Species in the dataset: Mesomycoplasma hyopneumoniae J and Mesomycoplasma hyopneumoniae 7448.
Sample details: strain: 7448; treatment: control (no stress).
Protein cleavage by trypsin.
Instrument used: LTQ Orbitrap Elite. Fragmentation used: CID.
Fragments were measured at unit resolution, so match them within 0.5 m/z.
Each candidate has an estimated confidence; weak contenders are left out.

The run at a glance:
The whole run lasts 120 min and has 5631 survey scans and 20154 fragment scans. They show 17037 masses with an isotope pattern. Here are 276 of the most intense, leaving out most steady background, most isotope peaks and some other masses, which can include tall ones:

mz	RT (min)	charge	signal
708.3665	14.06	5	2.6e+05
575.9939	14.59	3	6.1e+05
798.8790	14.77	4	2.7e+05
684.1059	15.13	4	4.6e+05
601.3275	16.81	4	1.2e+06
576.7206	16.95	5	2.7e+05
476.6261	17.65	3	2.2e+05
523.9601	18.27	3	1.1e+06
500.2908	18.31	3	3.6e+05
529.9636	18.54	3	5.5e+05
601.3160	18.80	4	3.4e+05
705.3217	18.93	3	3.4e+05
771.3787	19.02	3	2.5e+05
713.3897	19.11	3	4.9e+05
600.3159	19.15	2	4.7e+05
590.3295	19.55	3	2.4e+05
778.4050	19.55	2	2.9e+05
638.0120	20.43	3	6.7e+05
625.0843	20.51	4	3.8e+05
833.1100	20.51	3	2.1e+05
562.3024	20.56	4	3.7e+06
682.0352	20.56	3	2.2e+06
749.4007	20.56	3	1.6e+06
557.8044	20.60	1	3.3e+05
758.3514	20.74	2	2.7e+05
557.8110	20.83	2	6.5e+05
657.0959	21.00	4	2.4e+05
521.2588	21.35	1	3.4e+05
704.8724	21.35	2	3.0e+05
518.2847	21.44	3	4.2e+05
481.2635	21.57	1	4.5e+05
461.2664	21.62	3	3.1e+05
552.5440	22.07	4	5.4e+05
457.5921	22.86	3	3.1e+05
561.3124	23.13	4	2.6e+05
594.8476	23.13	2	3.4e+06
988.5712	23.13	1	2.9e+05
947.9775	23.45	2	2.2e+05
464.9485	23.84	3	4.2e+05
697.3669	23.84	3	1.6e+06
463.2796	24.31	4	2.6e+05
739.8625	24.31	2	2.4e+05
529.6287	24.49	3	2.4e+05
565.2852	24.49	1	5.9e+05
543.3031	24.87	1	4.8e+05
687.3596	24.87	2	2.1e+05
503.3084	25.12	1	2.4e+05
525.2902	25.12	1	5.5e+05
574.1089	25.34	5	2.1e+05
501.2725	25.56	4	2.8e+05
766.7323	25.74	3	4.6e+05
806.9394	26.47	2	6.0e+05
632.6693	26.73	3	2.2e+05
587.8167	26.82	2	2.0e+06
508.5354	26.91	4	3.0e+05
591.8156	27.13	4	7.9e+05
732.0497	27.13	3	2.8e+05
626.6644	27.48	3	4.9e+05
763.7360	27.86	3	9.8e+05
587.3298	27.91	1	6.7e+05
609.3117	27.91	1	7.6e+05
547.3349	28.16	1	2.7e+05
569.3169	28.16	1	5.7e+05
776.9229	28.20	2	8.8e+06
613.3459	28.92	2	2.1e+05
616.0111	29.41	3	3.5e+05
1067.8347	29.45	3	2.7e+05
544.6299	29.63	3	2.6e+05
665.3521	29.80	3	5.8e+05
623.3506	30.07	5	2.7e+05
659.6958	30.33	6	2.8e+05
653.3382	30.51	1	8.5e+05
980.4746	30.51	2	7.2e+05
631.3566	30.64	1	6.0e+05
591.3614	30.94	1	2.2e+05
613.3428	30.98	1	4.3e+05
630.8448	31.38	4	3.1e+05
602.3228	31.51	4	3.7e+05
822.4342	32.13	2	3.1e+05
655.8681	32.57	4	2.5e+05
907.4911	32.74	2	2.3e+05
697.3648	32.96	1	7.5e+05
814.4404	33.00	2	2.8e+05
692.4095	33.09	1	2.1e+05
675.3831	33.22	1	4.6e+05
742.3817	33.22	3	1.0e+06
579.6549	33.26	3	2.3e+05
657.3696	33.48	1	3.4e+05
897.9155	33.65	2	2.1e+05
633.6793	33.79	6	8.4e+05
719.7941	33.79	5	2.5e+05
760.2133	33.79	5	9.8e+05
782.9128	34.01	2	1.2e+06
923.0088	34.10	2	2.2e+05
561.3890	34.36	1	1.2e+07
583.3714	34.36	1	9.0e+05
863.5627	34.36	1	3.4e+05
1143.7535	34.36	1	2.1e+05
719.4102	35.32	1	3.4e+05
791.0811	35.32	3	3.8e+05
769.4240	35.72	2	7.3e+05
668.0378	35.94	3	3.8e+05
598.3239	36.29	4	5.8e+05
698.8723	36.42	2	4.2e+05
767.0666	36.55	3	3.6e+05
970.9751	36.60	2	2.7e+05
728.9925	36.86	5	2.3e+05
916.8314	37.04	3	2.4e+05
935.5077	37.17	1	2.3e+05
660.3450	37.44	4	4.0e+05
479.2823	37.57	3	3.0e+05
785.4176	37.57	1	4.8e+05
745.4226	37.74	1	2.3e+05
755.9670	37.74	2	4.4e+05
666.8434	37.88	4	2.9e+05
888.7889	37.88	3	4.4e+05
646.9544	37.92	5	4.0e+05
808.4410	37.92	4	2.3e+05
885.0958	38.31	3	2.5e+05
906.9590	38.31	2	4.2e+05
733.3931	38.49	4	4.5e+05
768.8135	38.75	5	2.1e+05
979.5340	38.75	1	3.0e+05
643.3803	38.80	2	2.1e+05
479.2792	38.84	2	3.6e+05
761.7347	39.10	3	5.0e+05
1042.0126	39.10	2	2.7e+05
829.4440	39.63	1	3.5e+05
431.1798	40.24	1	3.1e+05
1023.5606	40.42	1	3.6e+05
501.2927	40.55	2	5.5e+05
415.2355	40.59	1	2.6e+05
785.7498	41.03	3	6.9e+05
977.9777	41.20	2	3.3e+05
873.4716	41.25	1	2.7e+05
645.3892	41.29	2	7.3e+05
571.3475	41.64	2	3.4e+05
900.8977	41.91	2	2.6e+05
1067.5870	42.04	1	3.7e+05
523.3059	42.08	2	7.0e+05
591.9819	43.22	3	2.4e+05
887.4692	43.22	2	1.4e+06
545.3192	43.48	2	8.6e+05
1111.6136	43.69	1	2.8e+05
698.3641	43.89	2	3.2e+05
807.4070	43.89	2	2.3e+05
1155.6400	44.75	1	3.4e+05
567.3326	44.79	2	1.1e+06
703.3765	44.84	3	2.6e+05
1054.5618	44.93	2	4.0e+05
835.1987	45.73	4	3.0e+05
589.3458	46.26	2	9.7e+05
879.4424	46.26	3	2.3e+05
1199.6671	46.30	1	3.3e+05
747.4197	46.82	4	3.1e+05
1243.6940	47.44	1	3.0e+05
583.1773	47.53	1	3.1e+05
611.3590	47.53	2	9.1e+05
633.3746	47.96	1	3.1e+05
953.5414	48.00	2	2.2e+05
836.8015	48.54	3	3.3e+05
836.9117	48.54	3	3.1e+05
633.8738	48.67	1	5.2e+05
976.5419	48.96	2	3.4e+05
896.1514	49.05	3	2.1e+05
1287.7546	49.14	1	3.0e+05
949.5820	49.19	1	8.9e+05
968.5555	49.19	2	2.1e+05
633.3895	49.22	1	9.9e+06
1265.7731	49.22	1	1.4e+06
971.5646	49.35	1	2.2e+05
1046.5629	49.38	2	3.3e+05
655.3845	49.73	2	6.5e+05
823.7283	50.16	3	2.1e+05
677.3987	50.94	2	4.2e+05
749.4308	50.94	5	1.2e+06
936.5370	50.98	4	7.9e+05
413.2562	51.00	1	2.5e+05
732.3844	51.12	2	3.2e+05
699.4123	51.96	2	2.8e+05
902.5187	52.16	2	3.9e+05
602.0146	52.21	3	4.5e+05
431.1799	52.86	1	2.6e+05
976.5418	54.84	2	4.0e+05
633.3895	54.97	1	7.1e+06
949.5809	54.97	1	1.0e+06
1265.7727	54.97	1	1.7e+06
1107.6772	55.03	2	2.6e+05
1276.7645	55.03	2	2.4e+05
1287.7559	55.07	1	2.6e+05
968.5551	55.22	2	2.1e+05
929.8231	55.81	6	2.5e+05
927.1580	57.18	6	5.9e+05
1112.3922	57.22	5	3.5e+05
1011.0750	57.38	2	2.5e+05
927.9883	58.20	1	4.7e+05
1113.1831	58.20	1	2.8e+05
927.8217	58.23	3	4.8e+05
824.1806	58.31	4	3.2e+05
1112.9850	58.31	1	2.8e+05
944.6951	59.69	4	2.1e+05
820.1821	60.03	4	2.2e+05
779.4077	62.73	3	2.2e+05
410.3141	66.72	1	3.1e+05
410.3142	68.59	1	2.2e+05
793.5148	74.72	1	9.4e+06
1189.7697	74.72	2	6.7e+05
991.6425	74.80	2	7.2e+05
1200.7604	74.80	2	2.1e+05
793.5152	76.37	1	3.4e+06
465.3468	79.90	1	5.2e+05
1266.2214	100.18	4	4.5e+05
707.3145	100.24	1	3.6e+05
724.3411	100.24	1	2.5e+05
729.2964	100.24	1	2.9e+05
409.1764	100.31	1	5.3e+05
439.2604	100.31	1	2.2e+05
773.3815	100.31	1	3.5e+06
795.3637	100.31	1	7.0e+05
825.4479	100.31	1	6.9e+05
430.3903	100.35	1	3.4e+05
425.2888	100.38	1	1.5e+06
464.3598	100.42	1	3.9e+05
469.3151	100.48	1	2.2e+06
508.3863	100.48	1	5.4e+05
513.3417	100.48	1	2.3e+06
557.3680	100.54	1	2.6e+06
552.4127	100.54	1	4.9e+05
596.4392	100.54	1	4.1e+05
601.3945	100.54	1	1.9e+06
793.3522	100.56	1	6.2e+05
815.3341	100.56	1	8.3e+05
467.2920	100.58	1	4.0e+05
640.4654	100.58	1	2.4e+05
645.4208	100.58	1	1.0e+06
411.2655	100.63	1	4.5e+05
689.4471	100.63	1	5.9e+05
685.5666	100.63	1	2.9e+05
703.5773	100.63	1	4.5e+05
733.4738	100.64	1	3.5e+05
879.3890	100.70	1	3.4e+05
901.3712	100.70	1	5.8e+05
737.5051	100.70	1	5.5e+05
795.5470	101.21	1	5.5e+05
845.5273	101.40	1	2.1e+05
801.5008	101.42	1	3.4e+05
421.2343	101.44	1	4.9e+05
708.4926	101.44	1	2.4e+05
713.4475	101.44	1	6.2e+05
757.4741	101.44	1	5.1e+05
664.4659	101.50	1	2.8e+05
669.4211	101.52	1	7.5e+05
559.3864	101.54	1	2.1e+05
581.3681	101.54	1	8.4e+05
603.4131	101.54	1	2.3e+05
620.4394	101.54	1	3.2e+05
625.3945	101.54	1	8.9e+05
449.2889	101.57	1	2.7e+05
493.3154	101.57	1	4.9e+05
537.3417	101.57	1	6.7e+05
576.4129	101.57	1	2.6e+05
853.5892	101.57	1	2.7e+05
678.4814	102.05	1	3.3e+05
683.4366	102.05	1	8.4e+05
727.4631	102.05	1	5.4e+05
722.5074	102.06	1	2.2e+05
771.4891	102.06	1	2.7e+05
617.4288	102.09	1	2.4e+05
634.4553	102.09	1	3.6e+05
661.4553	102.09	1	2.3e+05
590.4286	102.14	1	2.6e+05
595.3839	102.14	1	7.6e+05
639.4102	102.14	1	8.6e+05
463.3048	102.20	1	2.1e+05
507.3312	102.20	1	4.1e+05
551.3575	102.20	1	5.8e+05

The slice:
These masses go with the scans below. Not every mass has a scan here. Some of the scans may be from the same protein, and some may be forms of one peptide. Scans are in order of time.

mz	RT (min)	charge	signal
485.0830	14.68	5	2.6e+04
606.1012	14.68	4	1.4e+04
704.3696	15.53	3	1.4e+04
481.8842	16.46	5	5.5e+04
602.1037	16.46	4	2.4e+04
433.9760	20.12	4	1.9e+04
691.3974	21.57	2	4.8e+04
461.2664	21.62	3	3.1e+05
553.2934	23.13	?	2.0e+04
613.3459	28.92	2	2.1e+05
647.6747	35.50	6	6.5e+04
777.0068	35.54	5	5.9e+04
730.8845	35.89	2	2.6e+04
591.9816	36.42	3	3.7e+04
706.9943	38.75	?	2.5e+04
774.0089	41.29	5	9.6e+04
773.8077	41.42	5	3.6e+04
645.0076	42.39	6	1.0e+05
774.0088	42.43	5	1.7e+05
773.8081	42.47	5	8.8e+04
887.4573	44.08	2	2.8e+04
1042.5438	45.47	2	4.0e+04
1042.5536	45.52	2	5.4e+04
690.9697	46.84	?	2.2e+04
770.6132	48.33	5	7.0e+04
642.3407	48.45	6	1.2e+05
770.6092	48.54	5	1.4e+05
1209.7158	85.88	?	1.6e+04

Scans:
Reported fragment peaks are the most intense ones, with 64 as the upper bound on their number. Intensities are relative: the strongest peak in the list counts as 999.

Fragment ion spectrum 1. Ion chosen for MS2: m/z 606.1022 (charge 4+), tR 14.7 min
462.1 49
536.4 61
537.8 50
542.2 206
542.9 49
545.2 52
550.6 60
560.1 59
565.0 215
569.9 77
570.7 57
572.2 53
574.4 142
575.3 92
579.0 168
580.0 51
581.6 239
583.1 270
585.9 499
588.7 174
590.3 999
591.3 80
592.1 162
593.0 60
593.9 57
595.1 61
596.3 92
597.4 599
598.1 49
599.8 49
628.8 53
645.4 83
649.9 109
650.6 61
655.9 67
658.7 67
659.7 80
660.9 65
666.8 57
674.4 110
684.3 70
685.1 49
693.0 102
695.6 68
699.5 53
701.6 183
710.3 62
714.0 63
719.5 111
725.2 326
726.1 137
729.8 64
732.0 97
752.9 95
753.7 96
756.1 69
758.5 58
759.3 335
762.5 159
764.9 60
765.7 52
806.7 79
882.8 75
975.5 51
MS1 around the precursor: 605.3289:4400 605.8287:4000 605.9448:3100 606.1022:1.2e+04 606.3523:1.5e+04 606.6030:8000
Ions assigned: 701.6 is y18 3+; 725.2 is y19 3+; 693.0 is b18 3+; 759.3 is b20 3+
Best match: M[Oxidation]TAHLIDRTRKPIVDALKQAK
Probability correct: 0.90
Protein: Chaperone protein DnaK (dnaK, Q4A8U5)

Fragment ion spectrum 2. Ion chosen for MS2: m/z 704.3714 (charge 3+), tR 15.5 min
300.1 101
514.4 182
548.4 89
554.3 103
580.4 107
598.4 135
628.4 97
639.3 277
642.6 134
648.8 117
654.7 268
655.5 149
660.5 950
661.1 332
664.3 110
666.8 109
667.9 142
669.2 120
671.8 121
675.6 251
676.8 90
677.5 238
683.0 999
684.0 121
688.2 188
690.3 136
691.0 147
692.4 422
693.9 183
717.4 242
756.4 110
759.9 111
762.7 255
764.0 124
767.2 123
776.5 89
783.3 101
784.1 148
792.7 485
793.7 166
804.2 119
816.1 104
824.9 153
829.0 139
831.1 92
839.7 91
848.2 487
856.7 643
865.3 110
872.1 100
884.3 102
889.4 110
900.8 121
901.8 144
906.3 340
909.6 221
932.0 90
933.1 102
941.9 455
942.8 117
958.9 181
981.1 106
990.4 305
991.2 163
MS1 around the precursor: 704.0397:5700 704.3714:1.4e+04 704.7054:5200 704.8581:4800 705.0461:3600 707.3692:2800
Ions assigned: 514.4 is y4; 756.4 is y6; 554.3 is y9 2+; 675.6 is y11 2+; 792.7 is y13 2+; 856.7 is y14 2+; 906.3 is y15 2+; 941.9 is y16 2+; 990.4 is y17 2+; 660.5 is y17 3+; 300.1 is b3
Best match: MPAVQSM[Oxidation]IEHTLNKKPNR with an M+1 precursor
Probability correct: 0.75
Alternatives: MPAVQ[Deamidated]SM[Oxidation]IEHTLNKKPNR, 0.20
Protein: Chaperone protein DnaK (dnaK, Q4A8U5)

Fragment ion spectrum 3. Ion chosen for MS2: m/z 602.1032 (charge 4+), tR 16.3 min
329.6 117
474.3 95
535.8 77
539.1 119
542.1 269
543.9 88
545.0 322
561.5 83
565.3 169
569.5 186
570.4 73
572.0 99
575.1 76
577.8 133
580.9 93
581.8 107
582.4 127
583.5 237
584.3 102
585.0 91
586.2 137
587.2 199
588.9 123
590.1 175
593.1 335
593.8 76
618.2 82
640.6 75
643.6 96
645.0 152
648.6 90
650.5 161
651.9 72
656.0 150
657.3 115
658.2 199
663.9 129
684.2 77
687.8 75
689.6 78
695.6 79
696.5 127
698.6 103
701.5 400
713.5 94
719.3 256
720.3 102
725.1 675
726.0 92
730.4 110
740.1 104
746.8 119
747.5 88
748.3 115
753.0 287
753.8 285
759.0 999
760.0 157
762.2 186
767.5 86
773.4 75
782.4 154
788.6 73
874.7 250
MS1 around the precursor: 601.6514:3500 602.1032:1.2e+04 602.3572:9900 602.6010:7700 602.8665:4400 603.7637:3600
Ions assigned: 587.2 is y5; 658.2 is y6; 773.4 is y7; 684.2 is y12 2+; 701.5 is y18 3+; 725.1 is y19 3+; 767.5 is b13 2+; 545.0 is b14 3+; 542.1 is y14 3+ or y10 2+
Best match: MTAHLIDRTRKPIVDALKQAK
Probability correct: 0.99
Protein: Chaperone protein DnaK (dnaK, Q4A8U5)

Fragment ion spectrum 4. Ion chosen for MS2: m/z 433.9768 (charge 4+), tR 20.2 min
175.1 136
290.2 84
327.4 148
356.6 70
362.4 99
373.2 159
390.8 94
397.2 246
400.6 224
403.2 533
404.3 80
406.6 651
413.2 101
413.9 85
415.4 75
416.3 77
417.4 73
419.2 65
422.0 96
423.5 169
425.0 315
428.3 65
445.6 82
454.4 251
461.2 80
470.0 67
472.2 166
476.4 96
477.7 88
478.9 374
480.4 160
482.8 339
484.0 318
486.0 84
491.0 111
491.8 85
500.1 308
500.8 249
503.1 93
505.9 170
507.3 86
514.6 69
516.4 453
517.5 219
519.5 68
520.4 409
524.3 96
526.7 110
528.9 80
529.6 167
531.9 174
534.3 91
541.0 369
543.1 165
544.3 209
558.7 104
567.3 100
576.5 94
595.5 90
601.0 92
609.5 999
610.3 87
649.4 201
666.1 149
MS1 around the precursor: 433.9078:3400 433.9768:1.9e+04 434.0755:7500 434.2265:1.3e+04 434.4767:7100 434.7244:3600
Ions assigned: 175.1 is y1; 290.2 is y2; 403.2 is y3; 516.4 is y4; 413.2 is y7 2+; 478.9 is y8 2+; 543.1 is y9 2+; 373.2 is b3; 520.4 is b4; 649.4 is b5; 541.0 is b9 2+; 609.5 is b10 2+; 406.6 is b10 3+; 666.1 is b11 2+; 470.0 is y8-H2O 2+; 404.3 is y3 isotope
Best match: RSEFEKMTAHLIDR
Probability correct: 0.99
Protein: Chaperone protein DnaK (dnaK, Q4A8U5)

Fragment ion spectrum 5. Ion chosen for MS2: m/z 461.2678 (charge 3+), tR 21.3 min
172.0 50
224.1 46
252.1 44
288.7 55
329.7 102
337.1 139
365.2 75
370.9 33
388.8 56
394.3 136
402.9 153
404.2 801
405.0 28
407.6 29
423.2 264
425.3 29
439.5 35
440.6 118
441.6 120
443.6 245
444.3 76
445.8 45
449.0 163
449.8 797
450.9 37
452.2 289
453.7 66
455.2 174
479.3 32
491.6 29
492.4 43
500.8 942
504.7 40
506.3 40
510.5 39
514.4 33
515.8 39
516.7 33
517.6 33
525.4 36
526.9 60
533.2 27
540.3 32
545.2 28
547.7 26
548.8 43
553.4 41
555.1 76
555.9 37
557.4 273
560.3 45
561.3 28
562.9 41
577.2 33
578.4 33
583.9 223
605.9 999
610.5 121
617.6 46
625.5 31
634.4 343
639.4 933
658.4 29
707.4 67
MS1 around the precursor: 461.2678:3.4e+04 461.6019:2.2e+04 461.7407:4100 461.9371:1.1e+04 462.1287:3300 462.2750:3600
Ions assigned: 658.4 is y5; 329.7 is y5 2+; 394.3 is y6 2+; 443.6 is y7 2+; 500.8 is y8 2+; 557.4 is y9 2+; 605.9 is y10 2+; 404.2 is y10 3+; 634.4 is y11 2+; 455.2 is prec-H2O 3+
Best match: NGPINVELELKR
Probability correct: 0.99
Protein: Chaperone protein DnaK (dnaK, Q4A8U5)

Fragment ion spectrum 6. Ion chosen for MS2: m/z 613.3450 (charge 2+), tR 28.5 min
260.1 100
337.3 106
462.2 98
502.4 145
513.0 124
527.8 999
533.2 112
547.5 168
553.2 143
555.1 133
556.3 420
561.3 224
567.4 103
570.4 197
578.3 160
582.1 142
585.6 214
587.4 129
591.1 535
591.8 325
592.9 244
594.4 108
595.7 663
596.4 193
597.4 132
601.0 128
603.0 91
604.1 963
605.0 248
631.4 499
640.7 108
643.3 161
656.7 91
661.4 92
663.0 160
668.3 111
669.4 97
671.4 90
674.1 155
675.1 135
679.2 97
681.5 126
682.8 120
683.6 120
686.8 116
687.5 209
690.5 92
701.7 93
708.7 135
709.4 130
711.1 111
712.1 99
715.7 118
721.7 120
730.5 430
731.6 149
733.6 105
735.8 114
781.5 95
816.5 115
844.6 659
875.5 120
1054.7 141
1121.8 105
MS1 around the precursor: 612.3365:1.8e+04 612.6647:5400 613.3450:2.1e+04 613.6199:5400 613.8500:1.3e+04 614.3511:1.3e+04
Against scan 5, the neutral mass is about 156.11 Da lighter. Moved by the same mass, divided by the ion's charge: scan 5's y5 to 502.4 (y4 here), y10 2+ to 527.8 (y9 2+ here), y11 2+ to 556.3 (y10 2+ here).
Ions assigned: 260.1 is y2; 502.4 is y4; 631.4 is y5; 730.5 is y6; 844.6 is y7; 1054.7 is y9; 527.8 is y9 2+; 556.3 is y10 2+; 567.4 is a6; 604.1 is prec-H2O 2+; 731.6 is y6 isotope
Best match: NGPINVELELK
Probability correct: 0.99
Protein: Chaperone protein DnaK (dnaK, Q4A8U5)

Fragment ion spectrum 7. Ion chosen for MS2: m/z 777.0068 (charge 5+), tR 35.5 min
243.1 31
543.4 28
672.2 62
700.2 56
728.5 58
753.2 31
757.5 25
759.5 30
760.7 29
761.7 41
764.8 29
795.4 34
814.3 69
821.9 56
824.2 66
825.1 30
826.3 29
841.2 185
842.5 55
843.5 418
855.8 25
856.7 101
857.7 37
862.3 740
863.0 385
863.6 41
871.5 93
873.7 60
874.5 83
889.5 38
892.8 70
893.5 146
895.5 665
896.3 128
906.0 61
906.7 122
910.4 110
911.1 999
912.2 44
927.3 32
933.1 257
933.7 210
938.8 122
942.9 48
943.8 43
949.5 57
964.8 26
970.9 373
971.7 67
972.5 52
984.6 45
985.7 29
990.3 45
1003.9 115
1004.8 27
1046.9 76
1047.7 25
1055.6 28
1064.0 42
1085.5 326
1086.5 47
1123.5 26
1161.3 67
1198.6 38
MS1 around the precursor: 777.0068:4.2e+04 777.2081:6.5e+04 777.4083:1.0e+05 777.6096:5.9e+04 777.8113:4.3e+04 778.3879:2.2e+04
Ions assigned: 990.3 is y17 2+; 843.5 is y22 3+; 862.3 is y23 3+; 895.5 is y24 3+; 933.1 is y25 3+; 1003.9 is y27 3+; 243.1 is b2; 1198.6 is b11; 856.7 is y14 2+ or y23-NH3 3+; 970.9 is y26 3+ or y8; 1085.5 is b10 or b21 2+
Best match: IEASDLDEVLLVGGSTRM[Oxidation]PAVQSM[Oxidation]IEHTLNKKPNR
Probability correct: 0.95
Protein: Chaperone protein DnaK (dnaK, Q4A8U5)

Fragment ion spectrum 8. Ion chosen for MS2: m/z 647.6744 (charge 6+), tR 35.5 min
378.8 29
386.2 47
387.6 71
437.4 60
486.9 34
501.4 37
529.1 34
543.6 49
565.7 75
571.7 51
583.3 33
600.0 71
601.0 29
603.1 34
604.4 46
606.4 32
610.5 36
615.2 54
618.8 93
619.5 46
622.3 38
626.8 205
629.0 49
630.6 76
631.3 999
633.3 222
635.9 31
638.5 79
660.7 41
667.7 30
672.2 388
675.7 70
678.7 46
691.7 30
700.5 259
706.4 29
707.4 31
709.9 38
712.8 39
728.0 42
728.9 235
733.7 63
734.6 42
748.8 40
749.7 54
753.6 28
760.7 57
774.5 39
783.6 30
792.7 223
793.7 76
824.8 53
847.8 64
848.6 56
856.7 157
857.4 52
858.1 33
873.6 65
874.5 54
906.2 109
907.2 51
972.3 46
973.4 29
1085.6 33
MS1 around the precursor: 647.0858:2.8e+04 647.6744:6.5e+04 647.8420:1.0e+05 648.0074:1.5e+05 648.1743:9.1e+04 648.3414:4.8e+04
Ions assigned: 386.2 is y3; 618.8 is y10 2+; 792.7 is y13 2+; 856.7 is y14 2+; 906.2 is y15 2+
Best match: IEASDLDEVLLVGGSTRM[Oxidation]PAVQSM[Oxidation]IEHTLNKKPNR
Probability correct: 0.90
Protein: Chaperone protein DnaK (dnaK, Q4A8U5)

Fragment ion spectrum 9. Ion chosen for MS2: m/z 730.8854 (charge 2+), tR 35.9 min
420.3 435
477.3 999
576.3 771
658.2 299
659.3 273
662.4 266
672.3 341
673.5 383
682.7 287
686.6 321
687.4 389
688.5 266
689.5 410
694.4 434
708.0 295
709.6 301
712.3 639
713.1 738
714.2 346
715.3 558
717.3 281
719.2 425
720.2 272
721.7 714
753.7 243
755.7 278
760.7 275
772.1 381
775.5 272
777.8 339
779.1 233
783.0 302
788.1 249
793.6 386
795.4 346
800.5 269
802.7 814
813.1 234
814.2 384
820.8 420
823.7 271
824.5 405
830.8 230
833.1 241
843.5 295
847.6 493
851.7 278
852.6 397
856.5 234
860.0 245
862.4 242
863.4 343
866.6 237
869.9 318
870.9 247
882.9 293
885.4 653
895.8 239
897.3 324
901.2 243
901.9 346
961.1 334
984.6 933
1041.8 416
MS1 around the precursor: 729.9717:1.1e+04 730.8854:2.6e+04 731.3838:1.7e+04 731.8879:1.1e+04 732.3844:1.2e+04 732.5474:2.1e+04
Ions assigned: 420.3 is y4; 477.3 is y5; 576.3 is y6; 689.5 is y7; 802.7 is y8; 687.4 is y13 2+; 885.4 is b8; 984.6 is b9
Best match: SDLDEVLLVGGSTR
Probability correct: 0.99
Protein: Chaperone protein DnaK (dnaK, Q4A8U5)

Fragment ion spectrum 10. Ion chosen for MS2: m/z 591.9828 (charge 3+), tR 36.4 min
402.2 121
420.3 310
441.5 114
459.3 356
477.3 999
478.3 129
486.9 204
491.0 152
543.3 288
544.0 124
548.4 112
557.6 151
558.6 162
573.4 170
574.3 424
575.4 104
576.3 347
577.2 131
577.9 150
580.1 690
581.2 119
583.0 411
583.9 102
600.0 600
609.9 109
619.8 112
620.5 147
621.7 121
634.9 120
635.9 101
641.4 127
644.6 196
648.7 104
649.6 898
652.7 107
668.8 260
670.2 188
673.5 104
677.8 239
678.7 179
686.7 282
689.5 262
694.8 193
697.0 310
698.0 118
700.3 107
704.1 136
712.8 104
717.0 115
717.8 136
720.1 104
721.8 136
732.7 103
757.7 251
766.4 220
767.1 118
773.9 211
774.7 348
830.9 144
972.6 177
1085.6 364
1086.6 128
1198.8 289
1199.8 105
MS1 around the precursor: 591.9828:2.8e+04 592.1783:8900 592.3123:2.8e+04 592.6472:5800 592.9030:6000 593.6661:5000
Compared with scan 9, this peptide measures about 313.17 Da heavier. Shared peaks include scan 9's y4, y5, y6 and y7.
Ions assigned: 420.3 is y4; 477.3 is y5; 576.3 is y6; 689.5 is y7; 573.4 is y11 2+; 766.4 is y15 2+; 830.9 is y16 2+; 972.6 is b9; 486.9 is b9 2+; 1085.6 is b10; 543.3 is b10 2+; 600.0 is b11 2+; 649.6 is b12 2+; 459.3 is y5-H2O; 478.3 is y5 isotope; 577.2 is y6 isotope; 1086.6 is b10 isotope
Best match: IEASDLDEVLLVGGSTR
Probability correct: 0.99
Protein: Chaperone protein DnaK (dnaK, Q4A8U5)

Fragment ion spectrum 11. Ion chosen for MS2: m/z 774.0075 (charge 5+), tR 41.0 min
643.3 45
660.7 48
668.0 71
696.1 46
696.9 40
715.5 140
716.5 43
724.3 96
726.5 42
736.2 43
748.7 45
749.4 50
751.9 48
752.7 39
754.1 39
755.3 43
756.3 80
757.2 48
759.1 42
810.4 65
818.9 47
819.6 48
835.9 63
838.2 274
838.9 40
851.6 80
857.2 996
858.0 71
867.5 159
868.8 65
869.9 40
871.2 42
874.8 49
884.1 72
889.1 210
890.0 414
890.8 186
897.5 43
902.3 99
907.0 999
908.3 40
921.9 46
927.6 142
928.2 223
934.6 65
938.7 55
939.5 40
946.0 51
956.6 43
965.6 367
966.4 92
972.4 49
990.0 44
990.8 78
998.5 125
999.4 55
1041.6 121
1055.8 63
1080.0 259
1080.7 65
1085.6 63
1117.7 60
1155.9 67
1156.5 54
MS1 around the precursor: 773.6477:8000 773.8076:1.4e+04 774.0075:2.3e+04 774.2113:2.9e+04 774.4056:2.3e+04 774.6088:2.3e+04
Ions assigned: 643.3 is y5; 838.2 is y22 3+; 890.0 is y24 3+; 928.2 is y25 3+; 965.6 is y26 3+; 1041.6 is y28 3+; 1080.0 is y29 3+; 972.4 is b9; 1085.6 is b10; 857.2 is y14 2+ or y23 3+
Best match: IEASDLDEVLLVGGSTRMPAVQSM[Oxidation]IEHTLNKKPN[Deamidated]R
Probability correct: 0.35
Alternatives: IEASDLDEVLLVGGSTRMPAVQSM[Oxidation]IEHTLNKKPNR with an M+1 precursor, 0.30; IEASDLDEVLLVGGSTRMPAVQ[Deamidated]SM[Oxidation]IEHTLNKKPNR, 0.10; IEASDLDEVLLVGGSTRMPAVQSM[Oxidation]IEHTLN[Deamidated]KKPNR, 0.10; anything else, 0.15
Protein: Chaperone protein DnaK (dnaK, Q4A8U5)

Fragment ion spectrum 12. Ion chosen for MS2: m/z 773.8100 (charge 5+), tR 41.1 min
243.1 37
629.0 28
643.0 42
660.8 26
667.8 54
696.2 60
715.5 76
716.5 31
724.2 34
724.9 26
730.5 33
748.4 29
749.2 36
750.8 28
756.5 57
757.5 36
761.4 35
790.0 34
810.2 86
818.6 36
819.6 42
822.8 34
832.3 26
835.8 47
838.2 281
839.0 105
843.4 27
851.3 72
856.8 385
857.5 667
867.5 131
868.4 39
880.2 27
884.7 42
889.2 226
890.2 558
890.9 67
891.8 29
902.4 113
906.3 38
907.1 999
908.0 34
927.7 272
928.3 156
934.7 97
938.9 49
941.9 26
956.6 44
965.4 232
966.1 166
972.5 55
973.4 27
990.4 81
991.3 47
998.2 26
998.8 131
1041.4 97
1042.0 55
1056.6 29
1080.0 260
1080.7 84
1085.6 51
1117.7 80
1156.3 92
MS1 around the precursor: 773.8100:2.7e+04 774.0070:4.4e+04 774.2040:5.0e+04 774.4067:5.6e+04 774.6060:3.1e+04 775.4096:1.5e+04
Against scan 7, this peptide measures about 15.98 Da lighter. Recurring here: that scan's b2 and y17 2+. Moved by the same mass, divided by the ion's charge: scan 7's y22 3+ to 838.2, y24 3+ to 890.2, y25 3+ to 927.7.
Ions assigned: 756.5 is y6; 990.4 is y17 2+; 838.2 is y22 3+; 890.2 is y24 3+; 927.7 is y25 3+; 965.4 is y26 3+; 1041.4 is y28 3+; 1080.0 is y29 3+; 243.1 is b2; 972.5 is b9; 1085.6 is b10; 966.1 is b27 3+; 856.8 is y23 3+ or y14 2+; 757.5 is y6 isotope; 973.4 is b9 isotope
Best match: IEASDLDEVLLVGGSTRMPAVQSM[Oxidation]IEHTLNKKPNR
Probability correct: 0.90
Alternatives: IEASDLDEVLLVGGSTRM[Oxidation]PAVQSMIEHTLNKKPNR, 0.10
Protein: Chaperone protein DnaK (dnaK, Q4A8U5)

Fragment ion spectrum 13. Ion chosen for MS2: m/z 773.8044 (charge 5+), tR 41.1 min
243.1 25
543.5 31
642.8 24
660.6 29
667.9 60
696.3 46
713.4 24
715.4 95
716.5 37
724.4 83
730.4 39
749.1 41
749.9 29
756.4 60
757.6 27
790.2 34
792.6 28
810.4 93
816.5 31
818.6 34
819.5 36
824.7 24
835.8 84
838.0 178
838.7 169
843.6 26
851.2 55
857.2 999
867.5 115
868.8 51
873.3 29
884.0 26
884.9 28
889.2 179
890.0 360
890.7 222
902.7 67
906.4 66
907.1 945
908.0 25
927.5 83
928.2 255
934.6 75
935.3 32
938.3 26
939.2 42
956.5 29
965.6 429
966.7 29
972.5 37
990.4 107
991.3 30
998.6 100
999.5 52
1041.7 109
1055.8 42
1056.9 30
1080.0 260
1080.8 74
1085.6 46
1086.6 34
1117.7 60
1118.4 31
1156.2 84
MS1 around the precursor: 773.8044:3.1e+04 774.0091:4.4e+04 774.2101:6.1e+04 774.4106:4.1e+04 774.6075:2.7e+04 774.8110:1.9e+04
Same precursor as scan 12 and at about the same time. Recurring here: scan 12's b10, y17 2+, y22 3+, y24 3+, y25 3+, y26 3+, y28 3+ and y29 3+.
Ions assigned: 990.4 is y17 2+; 1055.8 is y18 2+; 838.0 is y22 3+; 890.0 is y24 3+; 927.5 is y25 3+; 965.6 is y26 3+; 998.6 is y27 3+; 1041.7 is y28 3+; 1080.0 is y29 3+; 243.1 is b2; 873.3 is b8; 972.5 is b9; 1085.6 is b10; 1086.6 is b10 isotope
Best match: IEASDLDEVLLVGGSTRMPAVQSM[Oxidation]IEHTLNKKPNR
Probability correct: 0.85
Alternatives: IEASDLDEVLLVGGSTRM[Oxidation]PAVQSMIEHTLNKKPNR, 0.10
Protein: Chaperone protein DnaK (dnaK, Q4A8U5)

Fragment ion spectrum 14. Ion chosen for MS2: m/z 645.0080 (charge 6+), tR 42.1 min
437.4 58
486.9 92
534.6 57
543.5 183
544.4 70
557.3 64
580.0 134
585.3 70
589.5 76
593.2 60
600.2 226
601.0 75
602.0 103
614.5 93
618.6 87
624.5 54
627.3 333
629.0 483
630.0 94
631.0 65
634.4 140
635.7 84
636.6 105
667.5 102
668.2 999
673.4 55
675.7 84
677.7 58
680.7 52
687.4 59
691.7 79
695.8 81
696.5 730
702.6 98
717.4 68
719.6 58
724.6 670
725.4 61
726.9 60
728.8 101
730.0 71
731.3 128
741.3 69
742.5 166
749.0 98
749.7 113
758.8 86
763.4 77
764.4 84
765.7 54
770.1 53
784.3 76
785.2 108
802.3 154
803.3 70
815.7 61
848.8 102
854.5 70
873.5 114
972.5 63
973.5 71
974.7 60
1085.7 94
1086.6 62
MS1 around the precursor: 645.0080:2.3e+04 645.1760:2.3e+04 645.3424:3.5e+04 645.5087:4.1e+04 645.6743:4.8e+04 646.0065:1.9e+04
Ions assigned: 675.7 is y11 2+; 848.8 is y14 2+; 873.5 is b8; 972.5 is b9; 624.5 is y5-H2O; 1085.7 is b10 or b21 2+
Best match: IEASDLDEVLLVGGSTRM[Oxidation]PAVQSMIEHTLNKKPNR
Probability correct: 0.65
Alternatives: IEASDLDEVLLVGGSTRMPAVQSM[Oxidation]IEHTLNKKPNR, 0.25
Protein: Chaperone protein DnaK (dnaK, Q4A8U5)

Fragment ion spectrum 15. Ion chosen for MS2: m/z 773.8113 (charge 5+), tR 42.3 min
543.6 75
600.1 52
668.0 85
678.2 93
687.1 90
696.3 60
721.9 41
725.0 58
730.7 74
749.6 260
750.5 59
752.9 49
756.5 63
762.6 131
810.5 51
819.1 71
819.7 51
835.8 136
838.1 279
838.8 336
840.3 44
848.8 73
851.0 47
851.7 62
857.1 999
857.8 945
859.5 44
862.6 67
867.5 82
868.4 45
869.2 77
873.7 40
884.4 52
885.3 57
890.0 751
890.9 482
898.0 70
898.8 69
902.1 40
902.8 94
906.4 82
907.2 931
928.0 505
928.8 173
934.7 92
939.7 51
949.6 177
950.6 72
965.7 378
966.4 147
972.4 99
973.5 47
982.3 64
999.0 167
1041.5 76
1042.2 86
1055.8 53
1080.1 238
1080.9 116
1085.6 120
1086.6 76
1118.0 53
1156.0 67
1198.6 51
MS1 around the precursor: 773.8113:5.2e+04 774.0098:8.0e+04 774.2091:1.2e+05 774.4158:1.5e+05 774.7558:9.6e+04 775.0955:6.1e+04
The same precursor as scan 12. A modification may sit on another residue here, which would move the fragments between the two sites. Recurring here: scan 12's b9, y6, y22 3+, y24 3+ and y25 3+.
Ions assigned: 756.5 is y6; 838.1 is y22 3+; 857.1 is y23 3+; 890.0 is y24 3+; 928.0 is y25 3+; 972.4 is b9; 1198.6 is b11; 1085.6 is b10 or b21 2+; 973.5 is b9 isotope
Best match: IEASDLDEVLLVGGSTRM[Oxidation]PAVQSMIEHTLNKKPNR
Probability correct: 0.75
Alternatives: IEASDLDEVLLVGGSTRMPAVQSM[Oxidation]IEHTLNKKPNR, 0.25
Protein: Chaperone protein DnaK (dnaK, Q4A8U5)

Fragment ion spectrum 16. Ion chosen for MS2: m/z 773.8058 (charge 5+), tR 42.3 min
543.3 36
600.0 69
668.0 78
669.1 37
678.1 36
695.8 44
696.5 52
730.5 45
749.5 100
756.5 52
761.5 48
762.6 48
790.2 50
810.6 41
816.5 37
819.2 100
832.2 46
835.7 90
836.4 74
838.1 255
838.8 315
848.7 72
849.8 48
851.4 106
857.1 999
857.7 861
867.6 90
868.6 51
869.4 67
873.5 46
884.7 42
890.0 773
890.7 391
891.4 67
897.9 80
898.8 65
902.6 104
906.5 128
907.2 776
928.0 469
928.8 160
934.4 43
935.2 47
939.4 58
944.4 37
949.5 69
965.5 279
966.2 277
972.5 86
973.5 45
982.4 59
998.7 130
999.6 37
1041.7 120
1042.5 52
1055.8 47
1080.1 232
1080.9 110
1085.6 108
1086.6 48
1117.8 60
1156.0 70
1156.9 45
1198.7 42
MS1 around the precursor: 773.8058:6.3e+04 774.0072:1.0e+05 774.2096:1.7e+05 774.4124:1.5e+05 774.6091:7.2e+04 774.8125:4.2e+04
The same precursor as scan 13. A modification may sit on another residue here, which would move the fragments between the two sites. Shared peaks include that scan's b9, y18 2+, y22 3+, y24 3+, y25 3+ and y26 3+.
Ions assigned: 756.5 is y6; 897.9 is y15 2+; 1055.8 is y18 2+; 838.1 is y22 3+; 857.1 is y23 3+; 890.0 is y24 3+; 928.0 is y25 3+; 965.5 is y26 3+; 972.5 is b9; 1198.7 is b11; 966.2 is b27 3+; 1085.6 is b10 or b21 2+; 973.5 is b9 isotope
Best match: IEASDLDEVLLVGGSTRM[Oxidation]PAVQSMIEHTLNKKPNR
Probability correct: 0.80
Alternatives: IEASDLDEVLLVGGSTRMPAVQSM[Oxidation]IEHTLNKKPNR, 0.15
Protein: Chaperone protein DnaK (dnaK, Q4A8U5)

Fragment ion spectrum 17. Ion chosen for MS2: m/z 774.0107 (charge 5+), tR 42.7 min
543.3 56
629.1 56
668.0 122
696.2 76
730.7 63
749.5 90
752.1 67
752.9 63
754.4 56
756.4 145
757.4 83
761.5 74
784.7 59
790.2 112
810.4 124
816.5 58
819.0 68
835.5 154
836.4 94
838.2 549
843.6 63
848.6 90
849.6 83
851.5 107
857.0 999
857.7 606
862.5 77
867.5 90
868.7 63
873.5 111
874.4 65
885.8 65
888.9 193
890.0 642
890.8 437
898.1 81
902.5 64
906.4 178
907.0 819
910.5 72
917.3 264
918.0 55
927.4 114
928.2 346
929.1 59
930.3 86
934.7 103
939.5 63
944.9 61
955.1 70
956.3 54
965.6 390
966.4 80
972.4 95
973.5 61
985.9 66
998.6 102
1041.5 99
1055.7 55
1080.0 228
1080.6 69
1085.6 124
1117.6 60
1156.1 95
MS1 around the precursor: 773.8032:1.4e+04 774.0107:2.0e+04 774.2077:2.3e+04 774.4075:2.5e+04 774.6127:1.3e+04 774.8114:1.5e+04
Ions assigned: 756.4 is y6; 790.2 is y20 3+; 838.2 is y22 3+; 928.2 is y25 3+; 965.6 is y26 3+; 1080.0 is y29 3+; 1156.1 is y31 3+; 873.5 is b8; 972.4 is b9; 1085.6 is b10; 857.0 is y14 2+ or y23 3+; 757.4 is y6 isotope; 874.4 is b8 isotope; 973.5 is b9 isotope
Best match: IEASDLDEVLLVGGSTRMPAVQ[Deamidated]SM[Oxidation]IEHTLNKKPNR
Probability correct: 0.25
Alternatives: IEASDLDEVLLVGGSTRMPAVQSM[Oxidation]IEHTLNKKPN[Deamidated]R, 0.20; IEASDLDEVLLVGGSTRMPAVQSM[Oxidation]IEHTLN[Deamidated]KKPNR, 0.15; IEASDLDEVLLVGGSTRMPAVQSM[Oxidation]IEHTLNKKPNR with an M+1 precursor, 0.15; anything else, 0.25
Protein: Chaperone protein DnaK (dnaK, Q4A8U5), if the peptide is right

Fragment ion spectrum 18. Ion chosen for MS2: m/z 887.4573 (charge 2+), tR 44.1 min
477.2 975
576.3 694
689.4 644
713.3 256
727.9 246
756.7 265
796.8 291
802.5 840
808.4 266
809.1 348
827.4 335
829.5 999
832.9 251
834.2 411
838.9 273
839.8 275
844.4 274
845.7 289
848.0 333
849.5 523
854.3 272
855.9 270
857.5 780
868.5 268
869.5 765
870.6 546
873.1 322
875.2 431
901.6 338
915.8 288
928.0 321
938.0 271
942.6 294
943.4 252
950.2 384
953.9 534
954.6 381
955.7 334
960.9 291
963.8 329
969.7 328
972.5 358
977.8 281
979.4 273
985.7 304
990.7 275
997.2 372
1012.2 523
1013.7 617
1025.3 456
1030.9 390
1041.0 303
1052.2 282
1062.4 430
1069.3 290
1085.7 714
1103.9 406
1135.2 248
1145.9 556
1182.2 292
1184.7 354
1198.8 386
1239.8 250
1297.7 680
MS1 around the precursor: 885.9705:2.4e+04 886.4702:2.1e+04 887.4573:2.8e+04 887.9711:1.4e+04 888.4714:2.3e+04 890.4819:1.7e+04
Same neutral mass as scan 10, at another charge, but 8 min later. The peaks in common include scan 10's b9, b10, y5, y6 and y7.
Ions assigned: 477.2 is y5; 576.3 is y6; 689.4 is y7; 802.5 is y8; 901.6 is y9; 1030.9 is y10; 1145.9 is y11; 972.5 is b9; 1085.7 is b10; 1198.8 is b11; 1297.7 is b12
Best match: IEASDLDEVLLVGGSTR
Probability correct: 0.90
Protein: Chaperone protein DnaK (dnaK, Q4A8U5)

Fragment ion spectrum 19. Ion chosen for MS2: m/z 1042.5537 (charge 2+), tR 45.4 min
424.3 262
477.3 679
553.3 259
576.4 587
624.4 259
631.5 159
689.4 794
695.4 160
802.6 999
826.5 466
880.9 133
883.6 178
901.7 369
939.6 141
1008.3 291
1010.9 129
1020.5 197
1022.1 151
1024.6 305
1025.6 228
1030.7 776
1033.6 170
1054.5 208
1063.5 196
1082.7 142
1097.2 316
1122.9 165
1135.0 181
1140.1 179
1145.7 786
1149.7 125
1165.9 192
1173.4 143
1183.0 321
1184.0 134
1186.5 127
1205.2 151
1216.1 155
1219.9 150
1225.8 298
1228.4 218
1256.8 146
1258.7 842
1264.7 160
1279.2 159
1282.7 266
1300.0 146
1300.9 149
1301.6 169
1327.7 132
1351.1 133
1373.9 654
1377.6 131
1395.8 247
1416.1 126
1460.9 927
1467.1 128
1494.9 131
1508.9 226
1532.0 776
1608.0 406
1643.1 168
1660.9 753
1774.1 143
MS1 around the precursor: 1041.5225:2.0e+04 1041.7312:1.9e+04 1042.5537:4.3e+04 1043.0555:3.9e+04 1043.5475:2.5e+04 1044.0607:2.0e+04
Against scan 10, this peptide measures about 310.17 Da heavier. Recurring here: scan 10's y5, y6 and y7. Shifted by that mass: scan 10's b9 to 1282.7 (b12 here), b10 to 1395.8 (b13 here).
Ions assigned: 477.3 is y5; 576.4 is y6; 689.4 is y7; 802.6 is y8; 901.7 is y9; 1030.7 is y10; 1145.7 is y11; 1258.7 is y12; 1373.9 is y13; 1460.9 is y14; 1532.0 is y15; 1660.9 is y16; 1774.1 is y17; 424.3 is b4; 553.3 is b5; 624.4 is b6; 826.5 is b8; 939.6 is b9; 1054.5 is b10; 1282.7 is b12; 1395.8 is b13; 1508.9 is b14; 1608.0 is b15; 883.6 is y9-H2O; 1264.7 is b12-H2O; 1033.6 is prec-H2O 2+
Best match: [Gln->pyro-Glu]-QAKIEASDLDEVLLVGGSTR
Probability correct: 0.99
Protein: Chaperone protein DnaK (dnaK, Q4A8U5)

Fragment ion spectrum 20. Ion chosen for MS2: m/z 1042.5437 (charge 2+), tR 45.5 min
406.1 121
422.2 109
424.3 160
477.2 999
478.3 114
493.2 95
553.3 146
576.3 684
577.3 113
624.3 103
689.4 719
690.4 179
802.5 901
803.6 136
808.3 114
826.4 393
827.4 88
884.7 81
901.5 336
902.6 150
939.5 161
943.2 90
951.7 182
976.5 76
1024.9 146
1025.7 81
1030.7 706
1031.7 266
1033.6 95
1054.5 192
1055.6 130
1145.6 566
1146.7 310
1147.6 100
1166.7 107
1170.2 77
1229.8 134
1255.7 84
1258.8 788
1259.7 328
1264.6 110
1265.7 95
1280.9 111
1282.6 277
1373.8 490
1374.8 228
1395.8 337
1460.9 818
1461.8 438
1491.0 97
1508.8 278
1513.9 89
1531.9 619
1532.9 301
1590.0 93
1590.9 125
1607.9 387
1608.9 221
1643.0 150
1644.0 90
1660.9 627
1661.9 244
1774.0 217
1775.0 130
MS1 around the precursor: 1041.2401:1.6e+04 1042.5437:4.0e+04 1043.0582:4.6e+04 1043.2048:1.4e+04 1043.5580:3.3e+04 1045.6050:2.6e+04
The same precursor as scan 19 and at about the same time. Shared peaks include that scan's y10, y11, y12, y13, y14, y15, y16 and y17.
Ions assigned: 477.2 is y5; 576.3 is y6; 689.4 is y7; 802.5 is y8; 901.5 is y9; 1030.7 is y10; 1145.6 is y11; 1258.8 is y12; 1373.8 is y13; 1460.9 is y14; 1531.9 is y15; 1660.9 is y16; 1774.0 is y17; 951.7 is y18 2+; 424.3 is b4; 553.3 is b5; 624.3 is b6; 826.4 is b8; 939.5 is b9; 1054.5 is b10; 1282.6 is b12; 1395.8 is b13; 1508.8 is b14; 1607.9 is b15; 1264.6 is b12-H2O; 1590.9 is b15-NH3; 1033.6 is prec-H2O 2+; 478.3 is y5 isotope; 577.3 is y6 isotope; 690.4 is y7 isotope; 803.6 is y8 isotope; 827.4 is b8 isotope; 902.6 is y9 isotope; 1031.7 is y10 isotope; 1055.6 is b10 isotope; 1146.7 is y11 isotope; 1259.7 is y12 isotope; 1265.7 is b12-H2O isotope; 1374.8 is y13 isotope; 1461.8 is y14 isotope; 1532.9 is y15 isotope; 1608.9 is b15 isotope; 1661.9 is y16 isotope; 1775.0 is y17 isotope
Best match: [Gln->pyro-Glu]-QAKIEASDLDEVLLVGGSTR
Probability correct: 0.99
Protein: Chaperone protein DnaK (dnaK, Q4A8U5)

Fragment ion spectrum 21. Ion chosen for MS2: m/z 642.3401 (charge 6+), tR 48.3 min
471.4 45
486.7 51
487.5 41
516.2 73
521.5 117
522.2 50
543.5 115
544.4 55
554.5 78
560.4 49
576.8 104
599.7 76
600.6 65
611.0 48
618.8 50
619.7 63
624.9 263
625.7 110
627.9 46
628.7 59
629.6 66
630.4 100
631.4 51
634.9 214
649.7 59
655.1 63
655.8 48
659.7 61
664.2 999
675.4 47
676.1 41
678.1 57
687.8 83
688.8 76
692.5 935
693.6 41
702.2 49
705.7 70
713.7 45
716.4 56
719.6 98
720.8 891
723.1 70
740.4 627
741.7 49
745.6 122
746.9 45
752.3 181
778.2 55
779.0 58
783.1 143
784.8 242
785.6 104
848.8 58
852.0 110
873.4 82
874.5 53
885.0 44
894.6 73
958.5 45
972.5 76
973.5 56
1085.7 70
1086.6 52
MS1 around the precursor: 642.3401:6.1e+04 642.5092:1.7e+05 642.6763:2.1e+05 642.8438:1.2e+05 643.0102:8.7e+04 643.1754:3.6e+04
Relative to scan 13, the neutral mass is about 15.99 Da lighter. The peaks in common include that scan's b8, b9 and b10.
Ions assigned: 516.2 is b5; 873.4 is b8; 972.5 is b9; 1085.7 is b10; 543.5 is b10 2+; 784.8 is y20 3+ or y13 2+; 874.5 is b8 isotope; 973.5 is b9 isotope; 1086.6 is b10 isotope
Best match: IEASDLDEVLLVGGSTRMPAVQSMIEHTLNKKPNR
Probability correct: 0.85
Alternatives: anything else, 0.15
Protein: Chaperone protein DnaK (dnaK, Q4A8U5)

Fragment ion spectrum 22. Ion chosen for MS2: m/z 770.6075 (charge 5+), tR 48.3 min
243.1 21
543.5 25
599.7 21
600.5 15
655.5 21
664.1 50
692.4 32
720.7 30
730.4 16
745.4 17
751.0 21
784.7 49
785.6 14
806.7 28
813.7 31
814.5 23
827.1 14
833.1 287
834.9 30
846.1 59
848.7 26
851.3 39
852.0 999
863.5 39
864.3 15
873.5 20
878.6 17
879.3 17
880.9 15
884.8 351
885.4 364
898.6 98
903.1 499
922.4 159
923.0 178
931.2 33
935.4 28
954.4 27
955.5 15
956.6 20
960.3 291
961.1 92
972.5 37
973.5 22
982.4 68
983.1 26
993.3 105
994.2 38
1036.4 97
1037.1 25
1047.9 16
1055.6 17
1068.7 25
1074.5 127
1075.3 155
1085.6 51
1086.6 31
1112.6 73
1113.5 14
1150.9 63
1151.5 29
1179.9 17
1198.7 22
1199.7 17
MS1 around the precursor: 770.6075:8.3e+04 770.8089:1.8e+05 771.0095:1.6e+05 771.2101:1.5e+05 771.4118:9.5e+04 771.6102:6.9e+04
Same neutral mass as scan 21, in a different charge state and at about the same time. Shared peaks include scan 21's b8, b9 and b10.
Ions assigned: 848.7 is y14 2+; 884.8 is y24 3+; 922.4 is y25 3+; 993.3 is y27 3+; 1036.4 is y28 3+; 1074.5 is y29 3+; 243.1 is b2; 873.5 is b8; 972.5 is b9; 1085.6 is b10; 1198.7 is b11; 973.5 is b9 isotope; 1086.6 is b10 isotope; 1199.7 is b11 isotope
Best match: IEASDLDEVLLVGGSTRMPAVQSMIEHTLNKKPNR
Probability correct: 0.99
Protein: Chaperone protein DnaK (dnaK, Q4A8U5)

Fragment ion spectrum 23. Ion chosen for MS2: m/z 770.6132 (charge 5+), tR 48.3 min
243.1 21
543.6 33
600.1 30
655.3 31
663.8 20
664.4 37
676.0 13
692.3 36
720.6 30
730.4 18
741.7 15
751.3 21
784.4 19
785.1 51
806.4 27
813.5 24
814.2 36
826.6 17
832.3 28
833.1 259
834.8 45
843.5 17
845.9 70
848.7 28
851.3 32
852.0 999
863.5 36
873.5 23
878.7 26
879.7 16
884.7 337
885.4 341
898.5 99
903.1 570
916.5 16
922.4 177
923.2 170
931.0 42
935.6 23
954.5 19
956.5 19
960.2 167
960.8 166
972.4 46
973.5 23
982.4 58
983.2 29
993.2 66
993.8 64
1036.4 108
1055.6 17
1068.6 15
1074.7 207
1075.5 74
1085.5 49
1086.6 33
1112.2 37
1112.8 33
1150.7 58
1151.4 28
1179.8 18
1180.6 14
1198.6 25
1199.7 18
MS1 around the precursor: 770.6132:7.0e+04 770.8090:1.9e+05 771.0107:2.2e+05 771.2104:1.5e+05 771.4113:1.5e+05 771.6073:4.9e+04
Same precursor as scan 22 and at about the same time. Recurring here: scan 22's b8, b9, b10, b11, y24 3+, y25 3+, y28 3+ and y29 3+.
Ions assigned: 884.7 is y24 3+; 922.4 is y25 3+; 960.2 is y26 3+; 1036.4 is y28 3+; 1074.7 is y29 3+; 243.1 is b2; 873.5 is b8; 972.4 is b9; 1085.5 is b10; 1198.6 is b11; 960.8 is b27 3+; 973.5 is b9 isotope; 1086.6 is b10 isotope; 1199.7 is b11 isotope
Best match: IEASDLDEVLLVGGSTRMPAVQSMIEHTLNKKPNR
Probability correct: 0.99
Protein: Chaperone protein DnaK (dnaK, Q4A8U5)

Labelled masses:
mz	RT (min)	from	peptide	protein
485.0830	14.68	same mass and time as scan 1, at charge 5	M[Oxidation]TAHLIDRTRKPIVDALKQAK	dnaK
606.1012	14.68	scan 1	M[Oxidation]TAHLIDRTRKPIVDALKQAK	dnaK
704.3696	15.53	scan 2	MPAVQSM[Oxidation]IEHTLNKKPNR with an M+1 precursor (uncertain)	dnaK
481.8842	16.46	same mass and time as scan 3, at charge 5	MTAHLIDRTRKPIVDALKQAK	dnaK
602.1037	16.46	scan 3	MTAHLIDRTRKPIVDALKQAK	dnaK
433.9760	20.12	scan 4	RSEFEKMTAHLIDR	dnaK
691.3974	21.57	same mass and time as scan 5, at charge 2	NGPINVELELKR	dnaK
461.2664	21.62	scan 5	NGPINVELELKR	dnaK
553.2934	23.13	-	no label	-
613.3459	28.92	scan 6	NGPINVELELK	dnaK
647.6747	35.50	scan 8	IEASDLDEVLLVGGSTRM[Oxidation]PAVQSM[Oxidation]IEHTLNKKPNR	dnaK
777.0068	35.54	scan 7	IEASDLDEVLLVGGSTRM[Oxidation]PAVQSM[Oxidation]IEHTLNKKPNR	dnaK
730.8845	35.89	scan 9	SDLDEVLLVGGSTR	dnaK
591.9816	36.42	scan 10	IEASDLDEVLLVGGSTR	dnaK
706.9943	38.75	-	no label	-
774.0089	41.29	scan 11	IEASDLDEVLLVGGSTRMPAVQSM[Oxidation]IEHTLNKKPN[Deamidated]R (modification uncertain)	dnaK
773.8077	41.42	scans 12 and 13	IEASDLDEVLLVGGSTRMPAVQSM[Oxidation]IEHTLNKKPNR (site uncertain)	dnaK
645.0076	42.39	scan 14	IEASDLDEVLLVGGSTRM[Oxidation]PAVQSMIEHTLNKKPNR (site uncertain)	dnaK
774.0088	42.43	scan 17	IEASDLDEVLLVGGSTRMPAVQ[Deamidated]SM[Oxidation]IEHTLNKKPNR (only a guess)	dnaK, if the peptide is right
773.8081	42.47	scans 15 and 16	IEASDLDEVLLVGGSTRM[Oxidation]PAVQSMIEHTLNKKPNR (site uncertain)	dnaK
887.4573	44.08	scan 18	IEASDLDEVLLVGGSTR	dnaK
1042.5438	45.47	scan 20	[Gln->pyro-Glu]-QAKIEASDLDEVLLVGGSTR	dnaK
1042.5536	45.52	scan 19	[Gln->pyro-Glu]-QAKIEASDLDEVLLVGGSTR	dnaK
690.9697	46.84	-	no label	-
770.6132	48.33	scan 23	IEASDLDEVLLVGGSTRMPAVQSMIEHTLNKKPNR	dnaK
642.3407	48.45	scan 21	IEASDLDEVLLVGGSTRMPAVQSMIEHTLNKKPNR	dnaK
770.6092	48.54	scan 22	IEASDLDEVLLVGGSTRMPAVQSMIEHTLNKKPNR	dnaK
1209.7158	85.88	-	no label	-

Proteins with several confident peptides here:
- Scans 1, 2, 3, 4, 5, 6, 7, 8, 9, 10, 11, 12, 13, 14, 15, 16, 18, 19, 20, 21, 22 and 23: 9 peptides of Chaperone protein DnaK (dnaK, Q4A8U5). These scans cover residues 263-335 of its 600 residues. Scan 17 may belong here too.